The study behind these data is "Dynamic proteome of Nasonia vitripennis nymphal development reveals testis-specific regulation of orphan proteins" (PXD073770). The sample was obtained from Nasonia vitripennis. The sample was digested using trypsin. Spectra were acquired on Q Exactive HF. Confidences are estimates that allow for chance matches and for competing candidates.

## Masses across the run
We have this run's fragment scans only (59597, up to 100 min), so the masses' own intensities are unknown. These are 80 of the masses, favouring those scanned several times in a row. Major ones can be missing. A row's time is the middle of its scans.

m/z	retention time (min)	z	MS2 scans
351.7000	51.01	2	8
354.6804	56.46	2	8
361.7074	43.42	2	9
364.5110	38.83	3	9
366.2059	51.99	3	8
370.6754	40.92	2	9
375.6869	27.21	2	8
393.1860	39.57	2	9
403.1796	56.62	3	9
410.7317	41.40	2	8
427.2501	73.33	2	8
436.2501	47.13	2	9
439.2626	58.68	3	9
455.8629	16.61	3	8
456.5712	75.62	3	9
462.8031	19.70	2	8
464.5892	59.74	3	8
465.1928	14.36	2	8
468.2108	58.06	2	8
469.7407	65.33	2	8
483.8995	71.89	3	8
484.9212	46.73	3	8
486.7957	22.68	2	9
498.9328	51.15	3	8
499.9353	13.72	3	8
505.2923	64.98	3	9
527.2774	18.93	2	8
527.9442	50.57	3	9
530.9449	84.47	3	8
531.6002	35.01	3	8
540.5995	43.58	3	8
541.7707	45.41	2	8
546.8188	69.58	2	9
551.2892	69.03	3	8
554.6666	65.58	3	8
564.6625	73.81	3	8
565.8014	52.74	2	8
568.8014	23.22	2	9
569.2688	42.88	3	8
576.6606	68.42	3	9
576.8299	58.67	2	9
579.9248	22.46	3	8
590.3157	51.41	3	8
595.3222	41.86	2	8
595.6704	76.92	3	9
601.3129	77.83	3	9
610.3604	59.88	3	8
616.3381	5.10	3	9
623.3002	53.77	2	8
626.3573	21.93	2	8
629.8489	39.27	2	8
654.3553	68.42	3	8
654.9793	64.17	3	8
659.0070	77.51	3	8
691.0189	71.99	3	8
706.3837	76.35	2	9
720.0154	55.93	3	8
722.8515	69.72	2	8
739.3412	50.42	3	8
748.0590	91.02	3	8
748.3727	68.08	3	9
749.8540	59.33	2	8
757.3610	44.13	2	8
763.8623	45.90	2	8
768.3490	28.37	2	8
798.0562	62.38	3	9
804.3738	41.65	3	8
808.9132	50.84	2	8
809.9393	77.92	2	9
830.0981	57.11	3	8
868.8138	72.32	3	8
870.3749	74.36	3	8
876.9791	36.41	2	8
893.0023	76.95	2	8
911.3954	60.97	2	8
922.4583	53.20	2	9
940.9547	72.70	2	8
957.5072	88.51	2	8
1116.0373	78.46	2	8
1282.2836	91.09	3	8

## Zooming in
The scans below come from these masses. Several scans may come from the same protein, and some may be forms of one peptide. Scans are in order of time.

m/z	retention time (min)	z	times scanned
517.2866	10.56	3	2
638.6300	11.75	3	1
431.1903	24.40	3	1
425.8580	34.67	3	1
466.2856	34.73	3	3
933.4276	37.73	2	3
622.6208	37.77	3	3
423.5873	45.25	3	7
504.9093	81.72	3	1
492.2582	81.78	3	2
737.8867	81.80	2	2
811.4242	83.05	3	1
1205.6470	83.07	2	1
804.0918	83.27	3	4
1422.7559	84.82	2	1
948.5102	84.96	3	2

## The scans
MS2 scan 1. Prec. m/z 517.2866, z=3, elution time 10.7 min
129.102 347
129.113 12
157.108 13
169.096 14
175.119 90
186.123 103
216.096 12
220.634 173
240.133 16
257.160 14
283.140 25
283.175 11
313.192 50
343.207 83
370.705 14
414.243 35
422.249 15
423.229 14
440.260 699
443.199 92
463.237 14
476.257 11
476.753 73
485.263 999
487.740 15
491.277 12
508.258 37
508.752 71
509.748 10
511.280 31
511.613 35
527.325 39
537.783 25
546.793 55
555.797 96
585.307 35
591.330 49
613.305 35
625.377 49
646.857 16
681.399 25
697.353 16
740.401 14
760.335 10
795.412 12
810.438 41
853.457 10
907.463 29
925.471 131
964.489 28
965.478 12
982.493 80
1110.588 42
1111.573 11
Peptide: EKRPLGEDGKPPAR
Confidence in the match: almost certain
Matched peaks:
immonium R: 129.113
y1-H2O: 157.108
internal-PA: 169.096
y1: 175.119
internal-GK: 186.123
y4^2: 220.634
b2-H2O: 240.133
internal-GKP: 283.175
y6^2: 313.192
y3: 343.207
y7^2: 370.705
b3: 414.243
y4-H2O: 422.249
y4-NH3: 423.229
y4: 440.260
b8^2: 463.237
prec-H2O^3: 511.280
prec-NH3^3: 511.613
b10-H2O^2: 546.793
b10^2: 555.797
y6: 625.377
y12^2: 646.857
b6: 681.399
y7: 740.401
b7: 810.438
b8-H2O: 907.463
b8: 925.471
b9-H2O: 964.489
b9: 982.493
b10: 1110.588
Apparently also in the isolation window: RGNDAVM[+15.9949]VR, 2+, precursor 517.26. Ions: b4 443.199, y5 591.330, b6 613.305, b7 760.335

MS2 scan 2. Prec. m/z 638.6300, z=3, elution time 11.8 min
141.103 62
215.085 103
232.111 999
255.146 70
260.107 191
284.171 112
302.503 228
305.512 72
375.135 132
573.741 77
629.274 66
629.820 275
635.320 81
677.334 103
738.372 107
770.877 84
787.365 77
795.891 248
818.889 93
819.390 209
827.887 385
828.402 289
Peptide: C[+57.0215]VDWSM[+15.9949]NHVKNDKHK
Confidence in the match: highly likely
Matched peaks:
a2: 232.111
y4-H2O^2: 255.146
b2: 260.107
y2: 284.171
b3: 375.135
y11^2: 677.334
y13-CH4SO^2: 795.891
y13-H2O^2: 818.889
y13-NH3^2: 819.390
y13^2: 827.887

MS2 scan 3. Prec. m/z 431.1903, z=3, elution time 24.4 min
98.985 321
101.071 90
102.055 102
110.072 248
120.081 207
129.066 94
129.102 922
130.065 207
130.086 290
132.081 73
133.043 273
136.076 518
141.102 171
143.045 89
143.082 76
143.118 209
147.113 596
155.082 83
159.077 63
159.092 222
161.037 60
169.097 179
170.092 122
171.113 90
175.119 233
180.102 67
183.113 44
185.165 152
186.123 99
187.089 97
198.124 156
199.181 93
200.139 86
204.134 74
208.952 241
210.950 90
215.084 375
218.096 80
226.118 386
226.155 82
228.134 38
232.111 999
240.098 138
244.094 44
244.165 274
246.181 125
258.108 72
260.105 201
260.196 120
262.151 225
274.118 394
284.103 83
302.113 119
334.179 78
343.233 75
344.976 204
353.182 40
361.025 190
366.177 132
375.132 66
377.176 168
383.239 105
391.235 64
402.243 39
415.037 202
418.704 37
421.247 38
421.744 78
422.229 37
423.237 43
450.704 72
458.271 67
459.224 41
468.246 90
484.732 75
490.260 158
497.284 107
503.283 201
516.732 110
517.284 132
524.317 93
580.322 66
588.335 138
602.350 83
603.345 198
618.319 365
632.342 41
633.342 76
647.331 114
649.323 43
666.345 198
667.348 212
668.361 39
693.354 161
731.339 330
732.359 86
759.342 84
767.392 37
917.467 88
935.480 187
Compared with scan 2, this peptide measures about 622.32 Da lighter. Shared peaks include scan 2's b2 and b3. Moved by the same mass, divided by the ion's charge: scan 2's y11^2 to 366.177 (y6^2 here), y13^2 to 516.732 (y8^2 here).
Peptide: C[+57.0215]VDWSM[+15.9949]NHVK
Confidence in the match: almost certain
Matched peaks:
immonium H: 110.072
y1-H2O: 129.102
y1-NH3: 130.086
a1: 133.043
y1: 147.113
immonium W: 159.092
a2: 232.111
y2: 246.181
b2: 260.105
y6-CH4SO^2: 334.179
y6^2: 366.177
b3: 375.132
y3: 383.239
y7-NH3^2: 450.704
y7^2: 459.224
y8-CH4SO^2: 484.732
y4: 497.284
y8^2: 516.732
y5-CH4SO: 580.322
y6-CH4SO: 667.348
y6: 731.339

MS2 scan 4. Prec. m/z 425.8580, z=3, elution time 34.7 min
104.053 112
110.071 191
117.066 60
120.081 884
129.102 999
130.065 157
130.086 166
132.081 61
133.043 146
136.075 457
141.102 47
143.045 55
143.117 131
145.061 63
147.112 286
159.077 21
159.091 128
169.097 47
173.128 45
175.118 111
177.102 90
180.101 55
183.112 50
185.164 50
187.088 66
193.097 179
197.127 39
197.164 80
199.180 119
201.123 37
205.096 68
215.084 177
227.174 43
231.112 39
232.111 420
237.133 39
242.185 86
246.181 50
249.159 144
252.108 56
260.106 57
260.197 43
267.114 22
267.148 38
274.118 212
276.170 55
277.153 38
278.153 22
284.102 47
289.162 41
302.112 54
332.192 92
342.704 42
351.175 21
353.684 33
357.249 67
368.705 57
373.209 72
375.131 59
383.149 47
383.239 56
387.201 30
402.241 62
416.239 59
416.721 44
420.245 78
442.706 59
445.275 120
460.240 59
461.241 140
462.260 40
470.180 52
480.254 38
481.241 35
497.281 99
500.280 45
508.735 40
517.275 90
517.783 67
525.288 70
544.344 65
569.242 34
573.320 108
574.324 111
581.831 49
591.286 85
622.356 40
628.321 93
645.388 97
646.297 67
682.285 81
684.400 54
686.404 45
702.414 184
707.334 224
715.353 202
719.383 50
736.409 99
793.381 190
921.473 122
Compared with scan 3, the neutral mass is about 16.00 Da lighter. Shared peaks include scan 3's b2, b3, y1, y2, y3 and y4. Shifted by that mass, divided by the ion's charge: that scan's y6 to 715.353, y8^2 to 508.735.
Peptide: C[+57.0215]VDWSMNHVK
Confidence in the match: almost certain
Matched peaks:
immonium M: 104.053
immonium H: 110.071
y1-H2O: 129.102
y1-NH3: 130.086
a1: 133.043
y1: 147.112
immonium W: 159.091
a2: 232.111
y2: 246.181
b2: 260.106
internal-NHV: 351.175
b3: 375.131
internal-MNH: 383.149
y3: 383.239
y7-NH3^2: 442.706
internal-SMNH: 470.180
y4-NH3: 480.254
y4: 497.281
y8^2: 508.735
y5: 628.321
y6: 715.353
Apparently also in the isolation window: FGTVLGQK, 2+, precursor 425.25. Ions: b2 205.096, y3 332.192, y4 445.275, y5 544.344, y6 645.388, y7 702.414

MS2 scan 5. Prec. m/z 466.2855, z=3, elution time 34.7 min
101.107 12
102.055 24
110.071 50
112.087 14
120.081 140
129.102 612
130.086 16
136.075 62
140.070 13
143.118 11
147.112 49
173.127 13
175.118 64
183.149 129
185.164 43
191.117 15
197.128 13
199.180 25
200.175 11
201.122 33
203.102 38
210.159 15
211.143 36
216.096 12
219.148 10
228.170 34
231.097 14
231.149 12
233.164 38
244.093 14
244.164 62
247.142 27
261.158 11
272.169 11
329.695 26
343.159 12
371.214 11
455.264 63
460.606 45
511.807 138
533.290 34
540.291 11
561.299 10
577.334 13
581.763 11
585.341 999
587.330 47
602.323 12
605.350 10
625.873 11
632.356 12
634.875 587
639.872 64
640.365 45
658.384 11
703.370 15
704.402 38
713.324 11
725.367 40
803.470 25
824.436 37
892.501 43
Peptide: KVFLSSIRPPPR
Confidence in the match: almost certain
Matched peaks:
a1: 101.107
immonium R-NH3: 112.087
immonium F: 120.081
internal-LS-CO: 173.127
y1: 175.118
a2: 200.175
internal-LS: 201.122
b2-H2O: 210.159
b2-NH3: 211.143
internal-VF-CO: 219.148
b2: 228.170
internal-FL-CO: 233.164
internal-VF: 247.142
internal-FL: 261.158
y2: 272.169
y8^2: 455.264
prec-NH3^3: 460.606
y9^2: 511.807
y10^2: 585.341
y5-NH3: 605.350
y11-H2O^2: 625.873
y11^2: 634.875
y8-NH3: 892.501

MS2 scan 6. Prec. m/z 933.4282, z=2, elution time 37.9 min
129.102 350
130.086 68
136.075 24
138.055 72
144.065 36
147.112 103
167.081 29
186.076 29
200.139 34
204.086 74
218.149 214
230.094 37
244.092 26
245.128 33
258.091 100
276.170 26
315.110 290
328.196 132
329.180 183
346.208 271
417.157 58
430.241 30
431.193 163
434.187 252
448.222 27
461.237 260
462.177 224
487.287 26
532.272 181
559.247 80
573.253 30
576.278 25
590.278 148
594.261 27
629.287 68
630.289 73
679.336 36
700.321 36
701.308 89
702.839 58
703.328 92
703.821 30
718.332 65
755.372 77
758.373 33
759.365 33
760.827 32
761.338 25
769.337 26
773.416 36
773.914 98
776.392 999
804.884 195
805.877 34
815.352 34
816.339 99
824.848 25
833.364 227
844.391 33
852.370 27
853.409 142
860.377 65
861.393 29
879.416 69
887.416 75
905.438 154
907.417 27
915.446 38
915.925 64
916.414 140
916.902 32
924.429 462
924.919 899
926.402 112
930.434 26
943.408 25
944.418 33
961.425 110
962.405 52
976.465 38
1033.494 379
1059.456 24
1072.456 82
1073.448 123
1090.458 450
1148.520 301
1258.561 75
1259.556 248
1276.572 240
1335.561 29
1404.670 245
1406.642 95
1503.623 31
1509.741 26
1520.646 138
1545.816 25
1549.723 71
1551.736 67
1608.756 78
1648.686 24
Peptide: C[+57.0215]PGFKQDGAEPFADQAK
Confidence in the match: almost certain
Matched peaks:
y1-H2O: 129.102
y1-NH3: 130.086
y1: 147.112
y2-H2O: 200.139
y2: 218.149
a2: 230.094
internal-QD: 244.092
internal-PF: 245.128
b2: 258.091
internal-FK: 276.170
b3: 315.110
y3-H2O: 328.196
y3-NH3: 329.180
y3: 346.208
internal-PGFK: 430.241
internal-PFAD: 431.193
a4: 434.187
y4: 461.237
b4: 462.177
y5: 532.272
internal-PFADQ: 559.247
b5-NH3: 573.253
b5: 590.278
b11^2: 594.261
y12-NH3^2: 630.289
y6: 679.336
b6-H2O: 700.321
b6-NH3: 701.308
y13^2: 702.839
b6: 718.332
y7-H2O: 758.373
y7-NH3: 759.365
b14^2: 760.827
y7: 776.392
y15^2: 804.884
b7-H2O: 815.352
b7-NH3: 816.339
b15^2: 824.848
b7: 833.364
y16^2: 853.409
b16^2: 860.377
y8-H2O: 887.416
y8: 905.438
prec-H2O^2: 924.429
prec-NH3^2: 924.919
b9-H2O: 943.408
b9: 961.425
y9: 976.465
y10: 1033.494
b10-H2O: 1072.456
b10-NH3: 1073.448
b10: 1090.458
y11: 1148.520
y12-H2O: 1258.561
y12-NH3: 1259.556
y12: 1276.572
y13: 1404.670
b14-NH3: 1503.623
b14: 1520.646
y14: 1551.736
y15: 1608.756
b15: 1648.686

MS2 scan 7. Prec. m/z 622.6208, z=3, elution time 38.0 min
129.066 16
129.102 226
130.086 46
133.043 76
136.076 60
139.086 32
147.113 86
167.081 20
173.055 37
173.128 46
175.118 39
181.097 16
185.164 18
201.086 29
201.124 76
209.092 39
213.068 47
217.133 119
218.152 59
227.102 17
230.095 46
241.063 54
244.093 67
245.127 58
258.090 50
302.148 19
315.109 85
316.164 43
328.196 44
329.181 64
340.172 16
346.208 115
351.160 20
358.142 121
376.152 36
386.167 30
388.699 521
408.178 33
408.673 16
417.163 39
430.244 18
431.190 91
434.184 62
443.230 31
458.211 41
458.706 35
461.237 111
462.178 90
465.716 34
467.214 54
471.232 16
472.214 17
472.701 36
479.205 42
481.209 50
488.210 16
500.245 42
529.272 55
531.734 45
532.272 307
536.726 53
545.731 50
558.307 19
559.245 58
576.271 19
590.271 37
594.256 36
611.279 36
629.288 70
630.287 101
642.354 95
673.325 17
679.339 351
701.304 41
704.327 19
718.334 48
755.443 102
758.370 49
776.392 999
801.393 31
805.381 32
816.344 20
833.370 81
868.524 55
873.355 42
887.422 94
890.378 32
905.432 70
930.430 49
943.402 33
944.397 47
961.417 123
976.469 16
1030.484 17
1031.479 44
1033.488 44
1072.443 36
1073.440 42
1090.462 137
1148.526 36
Same neutral mass as scan 6, in a different charge state and at about the same time. Shared peaks include scan 6's y4, y5, y6, y7, y8, y9, y10 and y11.
Peptide: C[+57.0215]PGFKQDGAEPFADQAK
Confidence in the match: almost certain
Matched peaks:
internal-GA: 129.066
y1-H2O: 129.102
y1-NH3: 130.086
a1: 133.043
y1: 147.113
internal-DG: 173.055
internal-AE: 201.086
y2-NH3: 201.124
internal-EP-H2O: 209.092
internal-PF-CO: 217.133
y2: 218.152
internal-EP: 227.102
a2: 230.095
internal-QD: 244.093
internal-PF: 245.127
b2: 258.090
internal-PGF: 302.148
b3: 315.109
internal-PFA: 316.164
y3-H2O: 328.196
y3-NH3: 329.181
y6^2: 340.172
y3: 346.208
b6-NH3^2: 351.160
internal-ADQA: 386.167
y7^2: 388.699
b7-H2O^2: 408.178
b7-NH3^2: 408.673
internal-PGFK: 430.244
internal-PFAD: 431.190
a4: 434.184
y4-H2O: 443.230
y4: 461.237
b4: 462.178
b9-H2O^2: 472.214
b9-NH3^2: 472.701
b9^2: 481.209
y5: 532.272
b10-H2O^2: 536.726
b10^2: 545.731
internal-PFADQ: 559.245
b5: 590.271
b11^2: 594.256
y12-NH3^2: 630.287
internal-PGFKQD: 673.325
y6: 679.339
b6-NH3: 701.304
b6: 718.334
y7-H2O: 758.370
y7: 776.392
b7-NH3: 816.344
b7: 833.370
b8-NH3: 873.355
y8-H2O: 887.422
b8: 890.378
y8: 905.432
b9-H2O: 943.402
b9-NH3: 944.397
b9: 961.417
y9: 976.469
y10: 1033.488
b10-H2O: 1072.443
b10-NH3: 1073.440
b10: 1090.462
y11: 1148.526

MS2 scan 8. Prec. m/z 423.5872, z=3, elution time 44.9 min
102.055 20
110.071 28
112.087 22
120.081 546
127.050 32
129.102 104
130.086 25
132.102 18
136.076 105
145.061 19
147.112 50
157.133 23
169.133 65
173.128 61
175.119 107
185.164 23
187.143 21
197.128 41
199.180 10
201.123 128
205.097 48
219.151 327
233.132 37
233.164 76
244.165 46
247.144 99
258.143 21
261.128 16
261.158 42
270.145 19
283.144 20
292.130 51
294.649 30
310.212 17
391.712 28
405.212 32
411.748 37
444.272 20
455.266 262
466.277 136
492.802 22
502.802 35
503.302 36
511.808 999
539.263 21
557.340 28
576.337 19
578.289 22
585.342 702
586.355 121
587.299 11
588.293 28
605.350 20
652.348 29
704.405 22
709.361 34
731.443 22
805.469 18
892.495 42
Compared with scan 5, the neutral mass is about 128.09 Da lighter. Shared peaks include that scan's y1, y8^2, y9^2 and y10^2.
Peptide: VFLSSIRPPPR
Confidence in the match: almost certain
Matched peaks:
immonium R-NH3: 112.087
immonium F: 120.081
internal-LS-CO: 173.128
y1: 175.119
internal-LS: 201.123
a2: 219.151
internal-FL-CO: 233.164
b2: 247.144
internal-FL: 261.158
y7^2: 411.748
y8^2: 455.266
y4: 466.277
y9-H2O^2: 502.802
y9-H2O^2 isotope: 503.302
y9^2: 511.808
y10-H2O^2: 576.337
y10^2: 585.342
y5-NH3: 605.350
y7-NH3: 805.469
y8-NH3: 892.495

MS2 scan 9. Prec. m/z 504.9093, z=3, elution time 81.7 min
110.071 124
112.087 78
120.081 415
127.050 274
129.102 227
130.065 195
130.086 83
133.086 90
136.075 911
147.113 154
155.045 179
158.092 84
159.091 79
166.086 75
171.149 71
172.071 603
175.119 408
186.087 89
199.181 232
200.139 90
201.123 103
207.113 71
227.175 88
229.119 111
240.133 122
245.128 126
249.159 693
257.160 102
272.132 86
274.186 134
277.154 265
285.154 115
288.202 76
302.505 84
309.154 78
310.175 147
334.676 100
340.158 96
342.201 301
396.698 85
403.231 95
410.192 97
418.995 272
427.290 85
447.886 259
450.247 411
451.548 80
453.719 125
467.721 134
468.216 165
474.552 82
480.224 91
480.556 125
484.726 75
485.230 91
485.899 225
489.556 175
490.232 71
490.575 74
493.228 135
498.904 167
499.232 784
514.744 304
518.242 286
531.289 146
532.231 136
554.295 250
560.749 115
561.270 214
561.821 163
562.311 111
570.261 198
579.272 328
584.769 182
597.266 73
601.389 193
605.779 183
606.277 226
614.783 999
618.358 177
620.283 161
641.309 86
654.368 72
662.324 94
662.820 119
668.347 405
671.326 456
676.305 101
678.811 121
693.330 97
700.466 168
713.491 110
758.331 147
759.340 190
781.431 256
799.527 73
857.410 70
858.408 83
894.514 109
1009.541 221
Peptide: GNIAEALLNEGFAR and a calcium ion in place of two protons (+37.947 Da), position not fixed by the fragments
Confidence in the match: less likely
Matched peaks:
immonium R-NH3: 112.087
immonium F: 120.081
b2-NH3: 155.045
y1-NH3: 158.092
b2: 172.071
y1: 175.119
a3: 257.160
b3: 285.154
y11^3: 410.192
y12^3: 447.886
y4: 450.247
b5: 485.230
y13^3: 485.899
prec-H2O^3: 498.904
prec-NH3^3: 499.232
y9^2: 514.744
y10-H2O^2: 570.261
y11-H2O^2: 605.779
y11-NH3^2: 606.277
y11^2: 614.783
y12-H2O^2: 662.324
y12-H2O^2 isotope: 662.820
y12^2: 671.326

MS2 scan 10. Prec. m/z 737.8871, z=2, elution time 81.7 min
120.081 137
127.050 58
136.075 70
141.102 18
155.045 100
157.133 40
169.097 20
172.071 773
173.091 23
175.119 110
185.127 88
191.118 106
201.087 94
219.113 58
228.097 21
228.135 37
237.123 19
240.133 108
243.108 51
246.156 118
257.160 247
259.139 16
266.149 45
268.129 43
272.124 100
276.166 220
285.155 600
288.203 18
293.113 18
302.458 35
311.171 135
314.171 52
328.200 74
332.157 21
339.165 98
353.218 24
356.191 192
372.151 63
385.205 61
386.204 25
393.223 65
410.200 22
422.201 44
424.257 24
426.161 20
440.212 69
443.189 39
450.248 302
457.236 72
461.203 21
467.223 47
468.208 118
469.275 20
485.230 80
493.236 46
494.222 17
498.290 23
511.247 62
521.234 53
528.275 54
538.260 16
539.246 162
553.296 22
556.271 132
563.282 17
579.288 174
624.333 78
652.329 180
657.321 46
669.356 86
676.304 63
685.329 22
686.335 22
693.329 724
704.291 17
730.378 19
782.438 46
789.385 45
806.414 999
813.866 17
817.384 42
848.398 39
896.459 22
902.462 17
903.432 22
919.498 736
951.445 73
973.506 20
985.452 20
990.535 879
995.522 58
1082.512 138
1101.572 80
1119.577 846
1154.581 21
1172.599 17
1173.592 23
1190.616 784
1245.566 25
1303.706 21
Peptide: GNIAEALLNEGFAR
Confidence in the match: almost certain
Matched peaks:
immonium F: 120.081
b2-NH3: 155.045
internal-IA-CO: 157.133
b2: 172.071
internal-AE-CO: 173.091
y1: 175.119
internal-IA: 185.127
internal-FA-CO: 191.118
internal-AE: 201.087
internal-FA: 219.113
internal-NI: 228.135
y2: 246.156
a3: 257.160
b3-NH3: 268.129
internal-AEA: 272.124
b3: 285.155
internal-IAE: 314.171
a4: 328.200
b4-NH3: 339.165
b4: 356.191
internal-IAEA: 385.205
y3: 393.223
y4: 450.248
a5: 457.236
b5-H2O: 467.223
b5-NH3: 468.208
b5: 485.230
a6: 528.275
b6-H2O: 538.260
b6-NH3: 539.246
b6: 556.271
y5: 579.288
b7-NH3: 652.329
b7: 669.356
y6-NH3: 676.304
y6: 693.329
b8: 782.438
y7-NH3: 789.385
y7: 806.414
y8: 919.498
y9-NH3: 973.506
y9: 990.535
y10-H2O: 1101.572
y10: 1119.577
y11-H2O: 1172.599
y11-NH3: 1173.592
y11: 1190.616
y12: 1303.706

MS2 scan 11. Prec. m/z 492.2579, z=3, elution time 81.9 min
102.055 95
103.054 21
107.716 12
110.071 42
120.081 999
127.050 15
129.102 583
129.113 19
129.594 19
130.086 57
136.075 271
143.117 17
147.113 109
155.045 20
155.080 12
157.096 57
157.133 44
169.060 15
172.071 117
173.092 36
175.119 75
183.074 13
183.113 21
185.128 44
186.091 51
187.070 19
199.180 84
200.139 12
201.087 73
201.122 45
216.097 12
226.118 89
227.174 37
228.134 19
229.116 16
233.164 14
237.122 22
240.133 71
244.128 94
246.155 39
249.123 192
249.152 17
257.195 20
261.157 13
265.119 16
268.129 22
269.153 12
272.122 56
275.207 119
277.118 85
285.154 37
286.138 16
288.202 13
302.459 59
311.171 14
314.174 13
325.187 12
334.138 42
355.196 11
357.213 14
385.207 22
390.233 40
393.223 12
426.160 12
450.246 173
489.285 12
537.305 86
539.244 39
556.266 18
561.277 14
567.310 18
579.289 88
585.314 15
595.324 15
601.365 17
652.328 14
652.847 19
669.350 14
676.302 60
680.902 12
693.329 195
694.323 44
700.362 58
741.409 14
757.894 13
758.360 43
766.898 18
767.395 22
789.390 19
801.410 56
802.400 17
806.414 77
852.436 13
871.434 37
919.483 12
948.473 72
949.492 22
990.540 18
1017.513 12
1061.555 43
The same neutral mass as scan 10, in a different charge state and at about the same time. Recurring here: scan 10's y2, y3, y4, y5, y6, y7, y8 and y9.
Peptide: GNIAEALLNEGFAR
Confidence in the match: almost certain
Matched peaks:
immonium E: 102.055
immonium F: 120.081
immonium R: 129.113
b2-NH3: 155.045
b2: 172.071
y1: 175.119
y2: 246.155
b3-NH3: 268.129
internal-AEA: 272.122
b3: 285.154
internal-EGF: 334.138
internal-IAEA: 385.207
y3: 393.223
y4: 450.246
b6-NH3: 539.244
b6: 556.266
y5-H2O: 561.277
y5: 579.289
b7-NH3: 652.328
b7: 669.350
y6-NH3: 676.302
y6: 693.329
y13-H2O^2: 700.362
y7-NH3: 789.390
y7: 806.414
y8: 919.483
y9: 990.540

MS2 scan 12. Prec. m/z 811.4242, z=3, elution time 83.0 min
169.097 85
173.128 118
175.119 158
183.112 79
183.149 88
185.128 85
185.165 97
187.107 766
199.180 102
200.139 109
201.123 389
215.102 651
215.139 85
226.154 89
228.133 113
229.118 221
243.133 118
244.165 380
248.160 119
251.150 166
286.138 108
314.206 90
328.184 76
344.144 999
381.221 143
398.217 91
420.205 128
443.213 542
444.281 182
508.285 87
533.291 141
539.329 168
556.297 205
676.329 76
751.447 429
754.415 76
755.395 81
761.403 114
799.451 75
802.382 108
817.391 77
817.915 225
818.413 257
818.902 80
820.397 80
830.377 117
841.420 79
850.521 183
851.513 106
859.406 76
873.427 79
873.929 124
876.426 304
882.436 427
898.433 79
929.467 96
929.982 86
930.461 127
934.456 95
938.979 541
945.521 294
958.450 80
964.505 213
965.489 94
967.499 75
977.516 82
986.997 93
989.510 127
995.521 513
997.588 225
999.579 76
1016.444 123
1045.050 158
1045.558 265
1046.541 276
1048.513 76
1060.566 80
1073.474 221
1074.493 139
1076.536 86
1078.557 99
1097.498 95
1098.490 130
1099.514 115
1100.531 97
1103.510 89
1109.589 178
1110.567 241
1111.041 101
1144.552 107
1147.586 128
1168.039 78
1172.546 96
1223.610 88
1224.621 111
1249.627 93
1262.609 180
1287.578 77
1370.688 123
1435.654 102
Peptide: DVEVILESANNTQFVGSILHPK, carrying a sodium ion in place of a proton (+21.982 Da) at an undetermined site
Confidence in the match: highly likely
Matched peaks:
internal-SI-CO: 173.128
internal-SI-H2O: 183.112
a2: 187.107
internal-SI: 201.123
b2: 215.102
y2-H2O: 226.154
internal-VE: 229.118
y2: 244.165
internal-LH: 251.150
internal-SIL: 314.206
internal-VEV: 328.184
b3: 344.144
y3: 381.221
b4: 443.213
b5: 556.297
y7: 751.447
b7: 820.397
y8: 850.521
y16-H2O^2: 873.427
y16-NH3^2: 873.929
y16^2: 882.436
y17-H2O^2: 929.982
y17-NH3^2: 930.461
y17^2: 938.979
y18-NH3^2: 986.997
y18^2: 995.521
y9: 997.588
y19^2: 1045.050
y19^2 isotope: 1045.558
b10-H2O: 1074.493
y20^2: 1109.589
b13: 1435.654

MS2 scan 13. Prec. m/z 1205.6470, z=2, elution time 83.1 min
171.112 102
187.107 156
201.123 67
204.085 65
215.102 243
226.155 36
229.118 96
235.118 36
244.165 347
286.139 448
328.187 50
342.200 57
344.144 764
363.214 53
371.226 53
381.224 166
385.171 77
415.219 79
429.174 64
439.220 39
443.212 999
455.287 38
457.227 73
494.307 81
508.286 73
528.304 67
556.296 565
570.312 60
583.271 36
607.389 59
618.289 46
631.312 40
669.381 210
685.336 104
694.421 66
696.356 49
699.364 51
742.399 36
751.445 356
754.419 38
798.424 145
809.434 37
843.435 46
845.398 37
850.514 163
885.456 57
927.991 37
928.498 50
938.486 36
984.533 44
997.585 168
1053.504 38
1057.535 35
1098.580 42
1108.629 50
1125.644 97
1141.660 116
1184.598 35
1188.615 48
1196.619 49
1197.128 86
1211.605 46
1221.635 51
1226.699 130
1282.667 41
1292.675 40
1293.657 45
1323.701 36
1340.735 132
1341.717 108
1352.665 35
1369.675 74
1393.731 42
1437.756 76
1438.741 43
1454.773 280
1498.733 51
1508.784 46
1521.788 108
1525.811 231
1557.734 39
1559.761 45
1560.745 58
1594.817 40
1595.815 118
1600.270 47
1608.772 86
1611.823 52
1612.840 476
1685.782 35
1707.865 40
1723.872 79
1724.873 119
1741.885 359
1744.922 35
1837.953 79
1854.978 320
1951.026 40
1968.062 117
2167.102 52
Compared with scan 12, this peptide measures about 21.97 Da lighter. Recurring here: scan 12's b3, b4, b5, y2, y3, y7, y8 and y9. Shifted by that mass, divided by the ion's charge: that scan's b7 to 798.424, y17^2 to 927.991, y18^2 to 984.533, y20^2 to 1098.580.
Peptide: DVEVILESANNTQFVGSILHPK
Confidence in the match: highly likely
Matched peaks:
a2: 187.107
internal-SI: 201.123
b2: 215.102
y2-H2O: 226.155
internal-VE: 229.118
internal-HP: 235.118
y2: 244.165
internal-VEV: 328.187
internal-EVI: 342.200
b3: 344.144
y3-H2O: 363.214
internal-GSIL: 371.226
y3: 381.224
a4: 415.219
b4: 443.212
internal-EVIL: 455.287
y4: 494.307
a5: 528.304
b5: 556.296
y5: 607.389
b6: 669.381
y6: 694.421
y7: 751.445
b7: 798.424
y8: 850.514
b8: 885.456
y17^2: 927.991
y17^2 isotope: 928.498
b9-H2O: 938.486
y18^2: 984.533
y9: 997.585
b10-NH3: 1053.504
y20^2: 1098.580
y10: 1125.644
prec-H2O^2: 1196.619
prec-NH3^2: 1197.128
y11: 1226.699
y12-NH3: 1323.701
y12: 1340.735
y13-NH3: 1437.756
y13: 1454.773
y14-NH3: 1508.784
y14: 1525.811
b14: 1560.745
y15-H2O: 1594.817
y15-NH3: 1595.815
y15: 1612.840
y16-H2O: 1723.872
y16-NH3: 1724.873
y16: 1741.885
y17-NH3: 1837.953
y17: 1854.978
y18-NH3: 1951.026
y18: 1968.062
b20: 2167.102

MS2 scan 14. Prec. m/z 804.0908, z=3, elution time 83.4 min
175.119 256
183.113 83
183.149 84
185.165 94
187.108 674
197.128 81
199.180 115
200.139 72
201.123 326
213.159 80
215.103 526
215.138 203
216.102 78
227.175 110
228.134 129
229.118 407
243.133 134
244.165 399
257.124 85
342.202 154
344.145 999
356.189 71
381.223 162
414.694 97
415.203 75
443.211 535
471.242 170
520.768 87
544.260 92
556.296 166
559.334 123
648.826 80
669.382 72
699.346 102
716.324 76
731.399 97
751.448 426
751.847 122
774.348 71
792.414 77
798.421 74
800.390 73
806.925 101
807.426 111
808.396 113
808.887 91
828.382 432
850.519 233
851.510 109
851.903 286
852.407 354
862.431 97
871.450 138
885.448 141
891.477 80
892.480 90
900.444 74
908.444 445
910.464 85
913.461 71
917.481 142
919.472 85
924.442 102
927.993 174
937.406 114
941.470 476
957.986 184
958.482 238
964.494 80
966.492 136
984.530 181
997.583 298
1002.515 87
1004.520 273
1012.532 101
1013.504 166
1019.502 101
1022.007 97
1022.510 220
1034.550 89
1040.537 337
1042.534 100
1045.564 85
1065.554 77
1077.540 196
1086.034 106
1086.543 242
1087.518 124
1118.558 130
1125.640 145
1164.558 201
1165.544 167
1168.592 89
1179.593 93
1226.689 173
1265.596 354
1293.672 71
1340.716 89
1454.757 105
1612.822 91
The same neutral mass as scan 13, in a different charge state and at about the same time. The peaks in common include that scan's y9, y10, y11, y12, y13, y15, y17^2 and y18^2.
Peptide: DVEVILESANNTQFVGSILHPK
Confidence in the match: almost certain
Matched peaks:
a2: 187.108
b2: 215.103
y2: 244.165
internal-EVI: 342.202
b3: 344.145
y3: 381.223
b4: 443.211
b5: 556.296
b6: 669.382
y7: 751.448
b7: 798.421
y15^2: 806.925
y15^2 isotope: 807.426
y8: 850.519
y16-H2O^2: 862.431
y16^2: 871.450
b8: 885.448
y17-NH3^2: 919.472
y17^2: 927.993
y18^2: 984.530
y9: 997.583
y10: 1125.640
y11: 1226.689
y12: 1340.716
y13: 1454.757
y15: 1612.822

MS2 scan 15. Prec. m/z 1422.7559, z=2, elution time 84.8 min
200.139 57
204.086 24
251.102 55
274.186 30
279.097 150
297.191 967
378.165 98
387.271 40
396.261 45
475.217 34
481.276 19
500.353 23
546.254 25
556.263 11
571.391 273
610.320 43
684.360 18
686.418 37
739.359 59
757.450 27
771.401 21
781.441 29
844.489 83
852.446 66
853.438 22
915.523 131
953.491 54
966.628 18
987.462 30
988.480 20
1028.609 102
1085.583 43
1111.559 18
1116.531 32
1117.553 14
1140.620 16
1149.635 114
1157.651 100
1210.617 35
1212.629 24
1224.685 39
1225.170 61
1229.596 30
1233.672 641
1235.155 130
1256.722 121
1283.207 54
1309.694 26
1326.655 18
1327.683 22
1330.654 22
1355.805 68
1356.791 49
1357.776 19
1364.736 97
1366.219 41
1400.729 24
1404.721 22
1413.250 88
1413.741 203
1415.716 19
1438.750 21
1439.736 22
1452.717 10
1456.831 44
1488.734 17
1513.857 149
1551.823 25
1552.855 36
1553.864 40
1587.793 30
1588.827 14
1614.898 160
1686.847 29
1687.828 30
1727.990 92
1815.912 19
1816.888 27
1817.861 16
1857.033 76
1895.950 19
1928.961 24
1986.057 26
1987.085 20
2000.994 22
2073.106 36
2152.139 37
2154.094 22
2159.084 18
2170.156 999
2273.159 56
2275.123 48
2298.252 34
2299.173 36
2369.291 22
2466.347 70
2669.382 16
Peptide: DYVPAKPSEELTGTVVEIASADAIIVR isolated at M+1
Confidence in the match: almost certain
Matched peaks:
internal-AK: 200.139
a2: 251.102
y2: 274.186
b2: 279.097
internal-PAK: 297.191
b3: 378.165
y3: 387.271
internal-VPAK: 396.261
b4: 475.217
internal-PAKPS: 481.276
y4: 500.353
b5: 546.254
internal-PSEEL: 556.263
y5: 571.391
internal-PAKPSE: 610.320
y6: 686.418
y7: 757.450
b7: 771.401
y8: 844.489
y9: 915.523
y10: 1028.609
y21^2: 1085.583
b10: 1116.531
y11-NH3: 1140.620
y22^2: 1149.635
y11: 1157.651
y24-H2O^2: 1224.685
y24-NH3^2: 1225.170
b11: 1229.596
y24^2: 1233.672
y12: 1256.722
y25^2: 1283.207
b12: 1330.654
y26^2: 1364.736
prec-H2O^2: 1413.250
prec-NH3^2: 1413.741
y14: 1456.831
b14: 1488.734
y15: 1513.857
b15: 1587.793
y16: 1614.898
b16: 1686.847
y17: 1727.990
b17: 1815.912
y18: 1857.033
b18: 1928.961
y19: 1986.057
y20: 2073.106
y21-H2O: 2152.139
y21: 2170.156
y22: 2298.252
y23: 2369.291
y24: 2466.347
b26: 2669.382

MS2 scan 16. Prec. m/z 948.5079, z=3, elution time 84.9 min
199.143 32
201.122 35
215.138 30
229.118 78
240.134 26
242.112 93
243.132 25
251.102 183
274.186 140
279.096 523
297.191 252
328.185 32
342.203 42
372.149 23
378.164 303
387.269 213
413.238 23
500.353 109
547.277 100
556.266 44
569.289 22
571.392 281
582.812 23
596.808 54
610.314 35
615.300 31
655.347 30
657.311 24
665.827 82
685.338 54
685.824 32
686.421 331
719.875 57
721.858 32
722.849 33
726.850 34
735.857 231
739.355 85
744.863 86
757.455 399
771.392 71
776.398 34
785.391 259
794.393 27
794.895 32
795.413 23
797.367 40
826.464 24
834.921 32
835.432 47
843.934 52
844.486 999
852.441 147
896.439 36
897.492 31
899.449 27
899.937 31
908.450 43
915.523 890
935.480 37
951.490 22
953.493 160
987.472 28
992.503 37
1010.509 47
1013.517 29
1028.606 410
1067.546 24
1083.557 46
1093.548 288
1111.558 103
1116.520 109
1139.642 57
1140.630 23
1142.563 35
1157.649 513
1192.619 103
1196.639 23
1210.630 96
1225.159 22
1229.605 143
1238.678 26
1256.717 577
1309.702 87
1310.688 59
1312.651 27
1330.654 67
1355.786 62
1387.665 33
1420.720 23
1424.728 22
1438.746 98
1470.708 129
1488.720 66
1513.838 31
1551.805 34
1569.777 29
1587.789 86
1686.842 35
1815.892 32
Peptide: DYVPAKPSEELTGTVVEIASADAIIVR
Confidence in the match: almost certain
Matched peaks:
internal-VV: 199.143
internal-TV: 201.122
internal-LT: 215.138
internal-VE: 229.118
internal-EL: 243.132
a2: 251.102
y2: 274.186
b2: 279.096
internal-PAK: 297.191
internal-VVE: 328.185
internal-VEI: 342.203
b3: 378.164
y3: 387.269
internal-VEIA: 413.238
y4: 500.353
y5: 571.392
internal-PAKPSE: 610.314
b11^2: 615.300
internal-PSEELT: 657.311
b12^2: 665.827
b13-H2O^2: 685.338
b13-NH3^2: 685.824
y6: 686.421
b14-H2O^2: 735.857
b14^2: 744.863
y7: 757.455
b7: 771.392
b15-H2O^2: 785.391
b15^2: 794.393
b15^2 isotope: 794.895
b16-H2O^2: 834.921
b16^2: 843.934
y8: 844.486
b17-H2O^2: 899.449
b17-NH3^2: 899.937
b17^2: 908.450
y9: 915.523
b9: 987.472
y10: 1028.606
b10: 1116.520
y11-H2O: 1139.642
y11-NH3: 1140.630
y11: 1157.649
y24-NH3^2: 1225.159
b11: 1229.605
y12: 1256.717
b12-H2O: 1312.651
b12: 1330.654
y13: 1355.786
b13: 1387.665
b14-H2O: 1470.708
b14: 1488.720
y15: 1513.838
b15-H2O: 1569.777
b15: 1587.789
b16: 1686.842
b17: 1815.892

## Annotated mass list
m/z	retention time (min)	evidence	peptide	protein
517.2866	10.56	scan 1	EKRPLGEDGKPPAR	Staphylococcal nuclease domain-containing protein 1 (A0A7M7H6T8)
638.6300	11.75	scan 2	C[+57.0215]VDWSM[+15.9949]NHVKNDKHK	Staphylococcal nuclease domain-containing protein 1 (A0A7M7H6T8)
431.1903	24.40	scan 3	C[+57.0215]VDWSM[+15.9949]NHVK	Staphylococcal nuclease domain-containing protein 1 (A0A7M7H6T8)
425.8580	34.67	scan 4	C[+57.0215]VDWSMNHVK	Staphylococcal nuclease domain-containing protein 1 (A0A7M7H6T8)
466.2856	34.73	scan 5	KVFLSSIRPPPR	Staphylococcal nuclease domain-containing protein 1 (A0A7M7H6T8)
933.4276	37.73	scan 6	C[+57.0215]PGFKQDGAEPFADQAK	Staphylococcal nuclease domain-containing protein 1 (A0A7M7H6T8)
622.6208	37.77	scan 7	C[+57.0215]PGFKQDGAEPFADQAK	Staphylococcal nuclease domain-containing protein 1 (A0A7M7H6T8)
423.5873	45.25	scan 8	VFLSSIRPPPR	Staphylococcal nuclease domain-containing protein 1 (A0A7M7H6T8)
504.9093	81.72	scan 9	GNIAEALLNEGFAR plus a calcium ion in place of two protons (+37.947 Da), site not determined (only a guess)	Staphylococcal nuclease domain-containing protein 1 (A0A7M7H6T8), if the peptide is right
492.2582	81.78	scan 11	GNIAEALLNEGFAR	Staphylococcal nuclease domain-containing protein 1 (A0A7M7H6T8)
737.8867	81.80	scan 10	GNIAEALLNEGFAR	Staphylococcal nuclease domain-containing protein 1 (A0A7M7H6T8)
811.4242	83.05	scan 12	DVEVILESANNTQFVGSILHPK plus a sodium ion in place of a proton (+21.982 Da), site not determined	Staphylococcal nuclease domain-containing protein 1 (A0A7M7H6T8)
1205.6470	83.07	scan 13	DVEVILESANNTQFVGSILHPK	Staphylococcal nuclease domain-containing protein 1 (A0A7M7H6T8)
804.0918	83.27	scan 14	DVEVILESANNTQFVGSILHPK	Staphylococcal nuclease domain-containing protein 1 (A0A7M7H6T8)
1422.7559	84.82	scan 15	DYVPAKPSEELTGTVVEIASADAIIVR isolated at M+1	Staphylococcal nuclease domain-containing protein 1 (A0A7M7H6T8)
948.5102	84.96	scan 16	DYVPAKPSEELTGTVVEIASADAIIVR	Staphylococcal nuclease domain-containing protein 1 (A0A7M7H6T8)

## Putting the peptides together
- Scans 1, 2, 3, 4, 5, 6, 7, 8, 10, 11, 12, 13, 14, 15 and 16: 9 peptides of Staphylococcal nuclease domain-containing protein 1 (A0A7M7H6T8). These scans cover residues 229-245, 256-306, 324-350 and 358-383 of its 905 residues. Scan 9 may belong here too.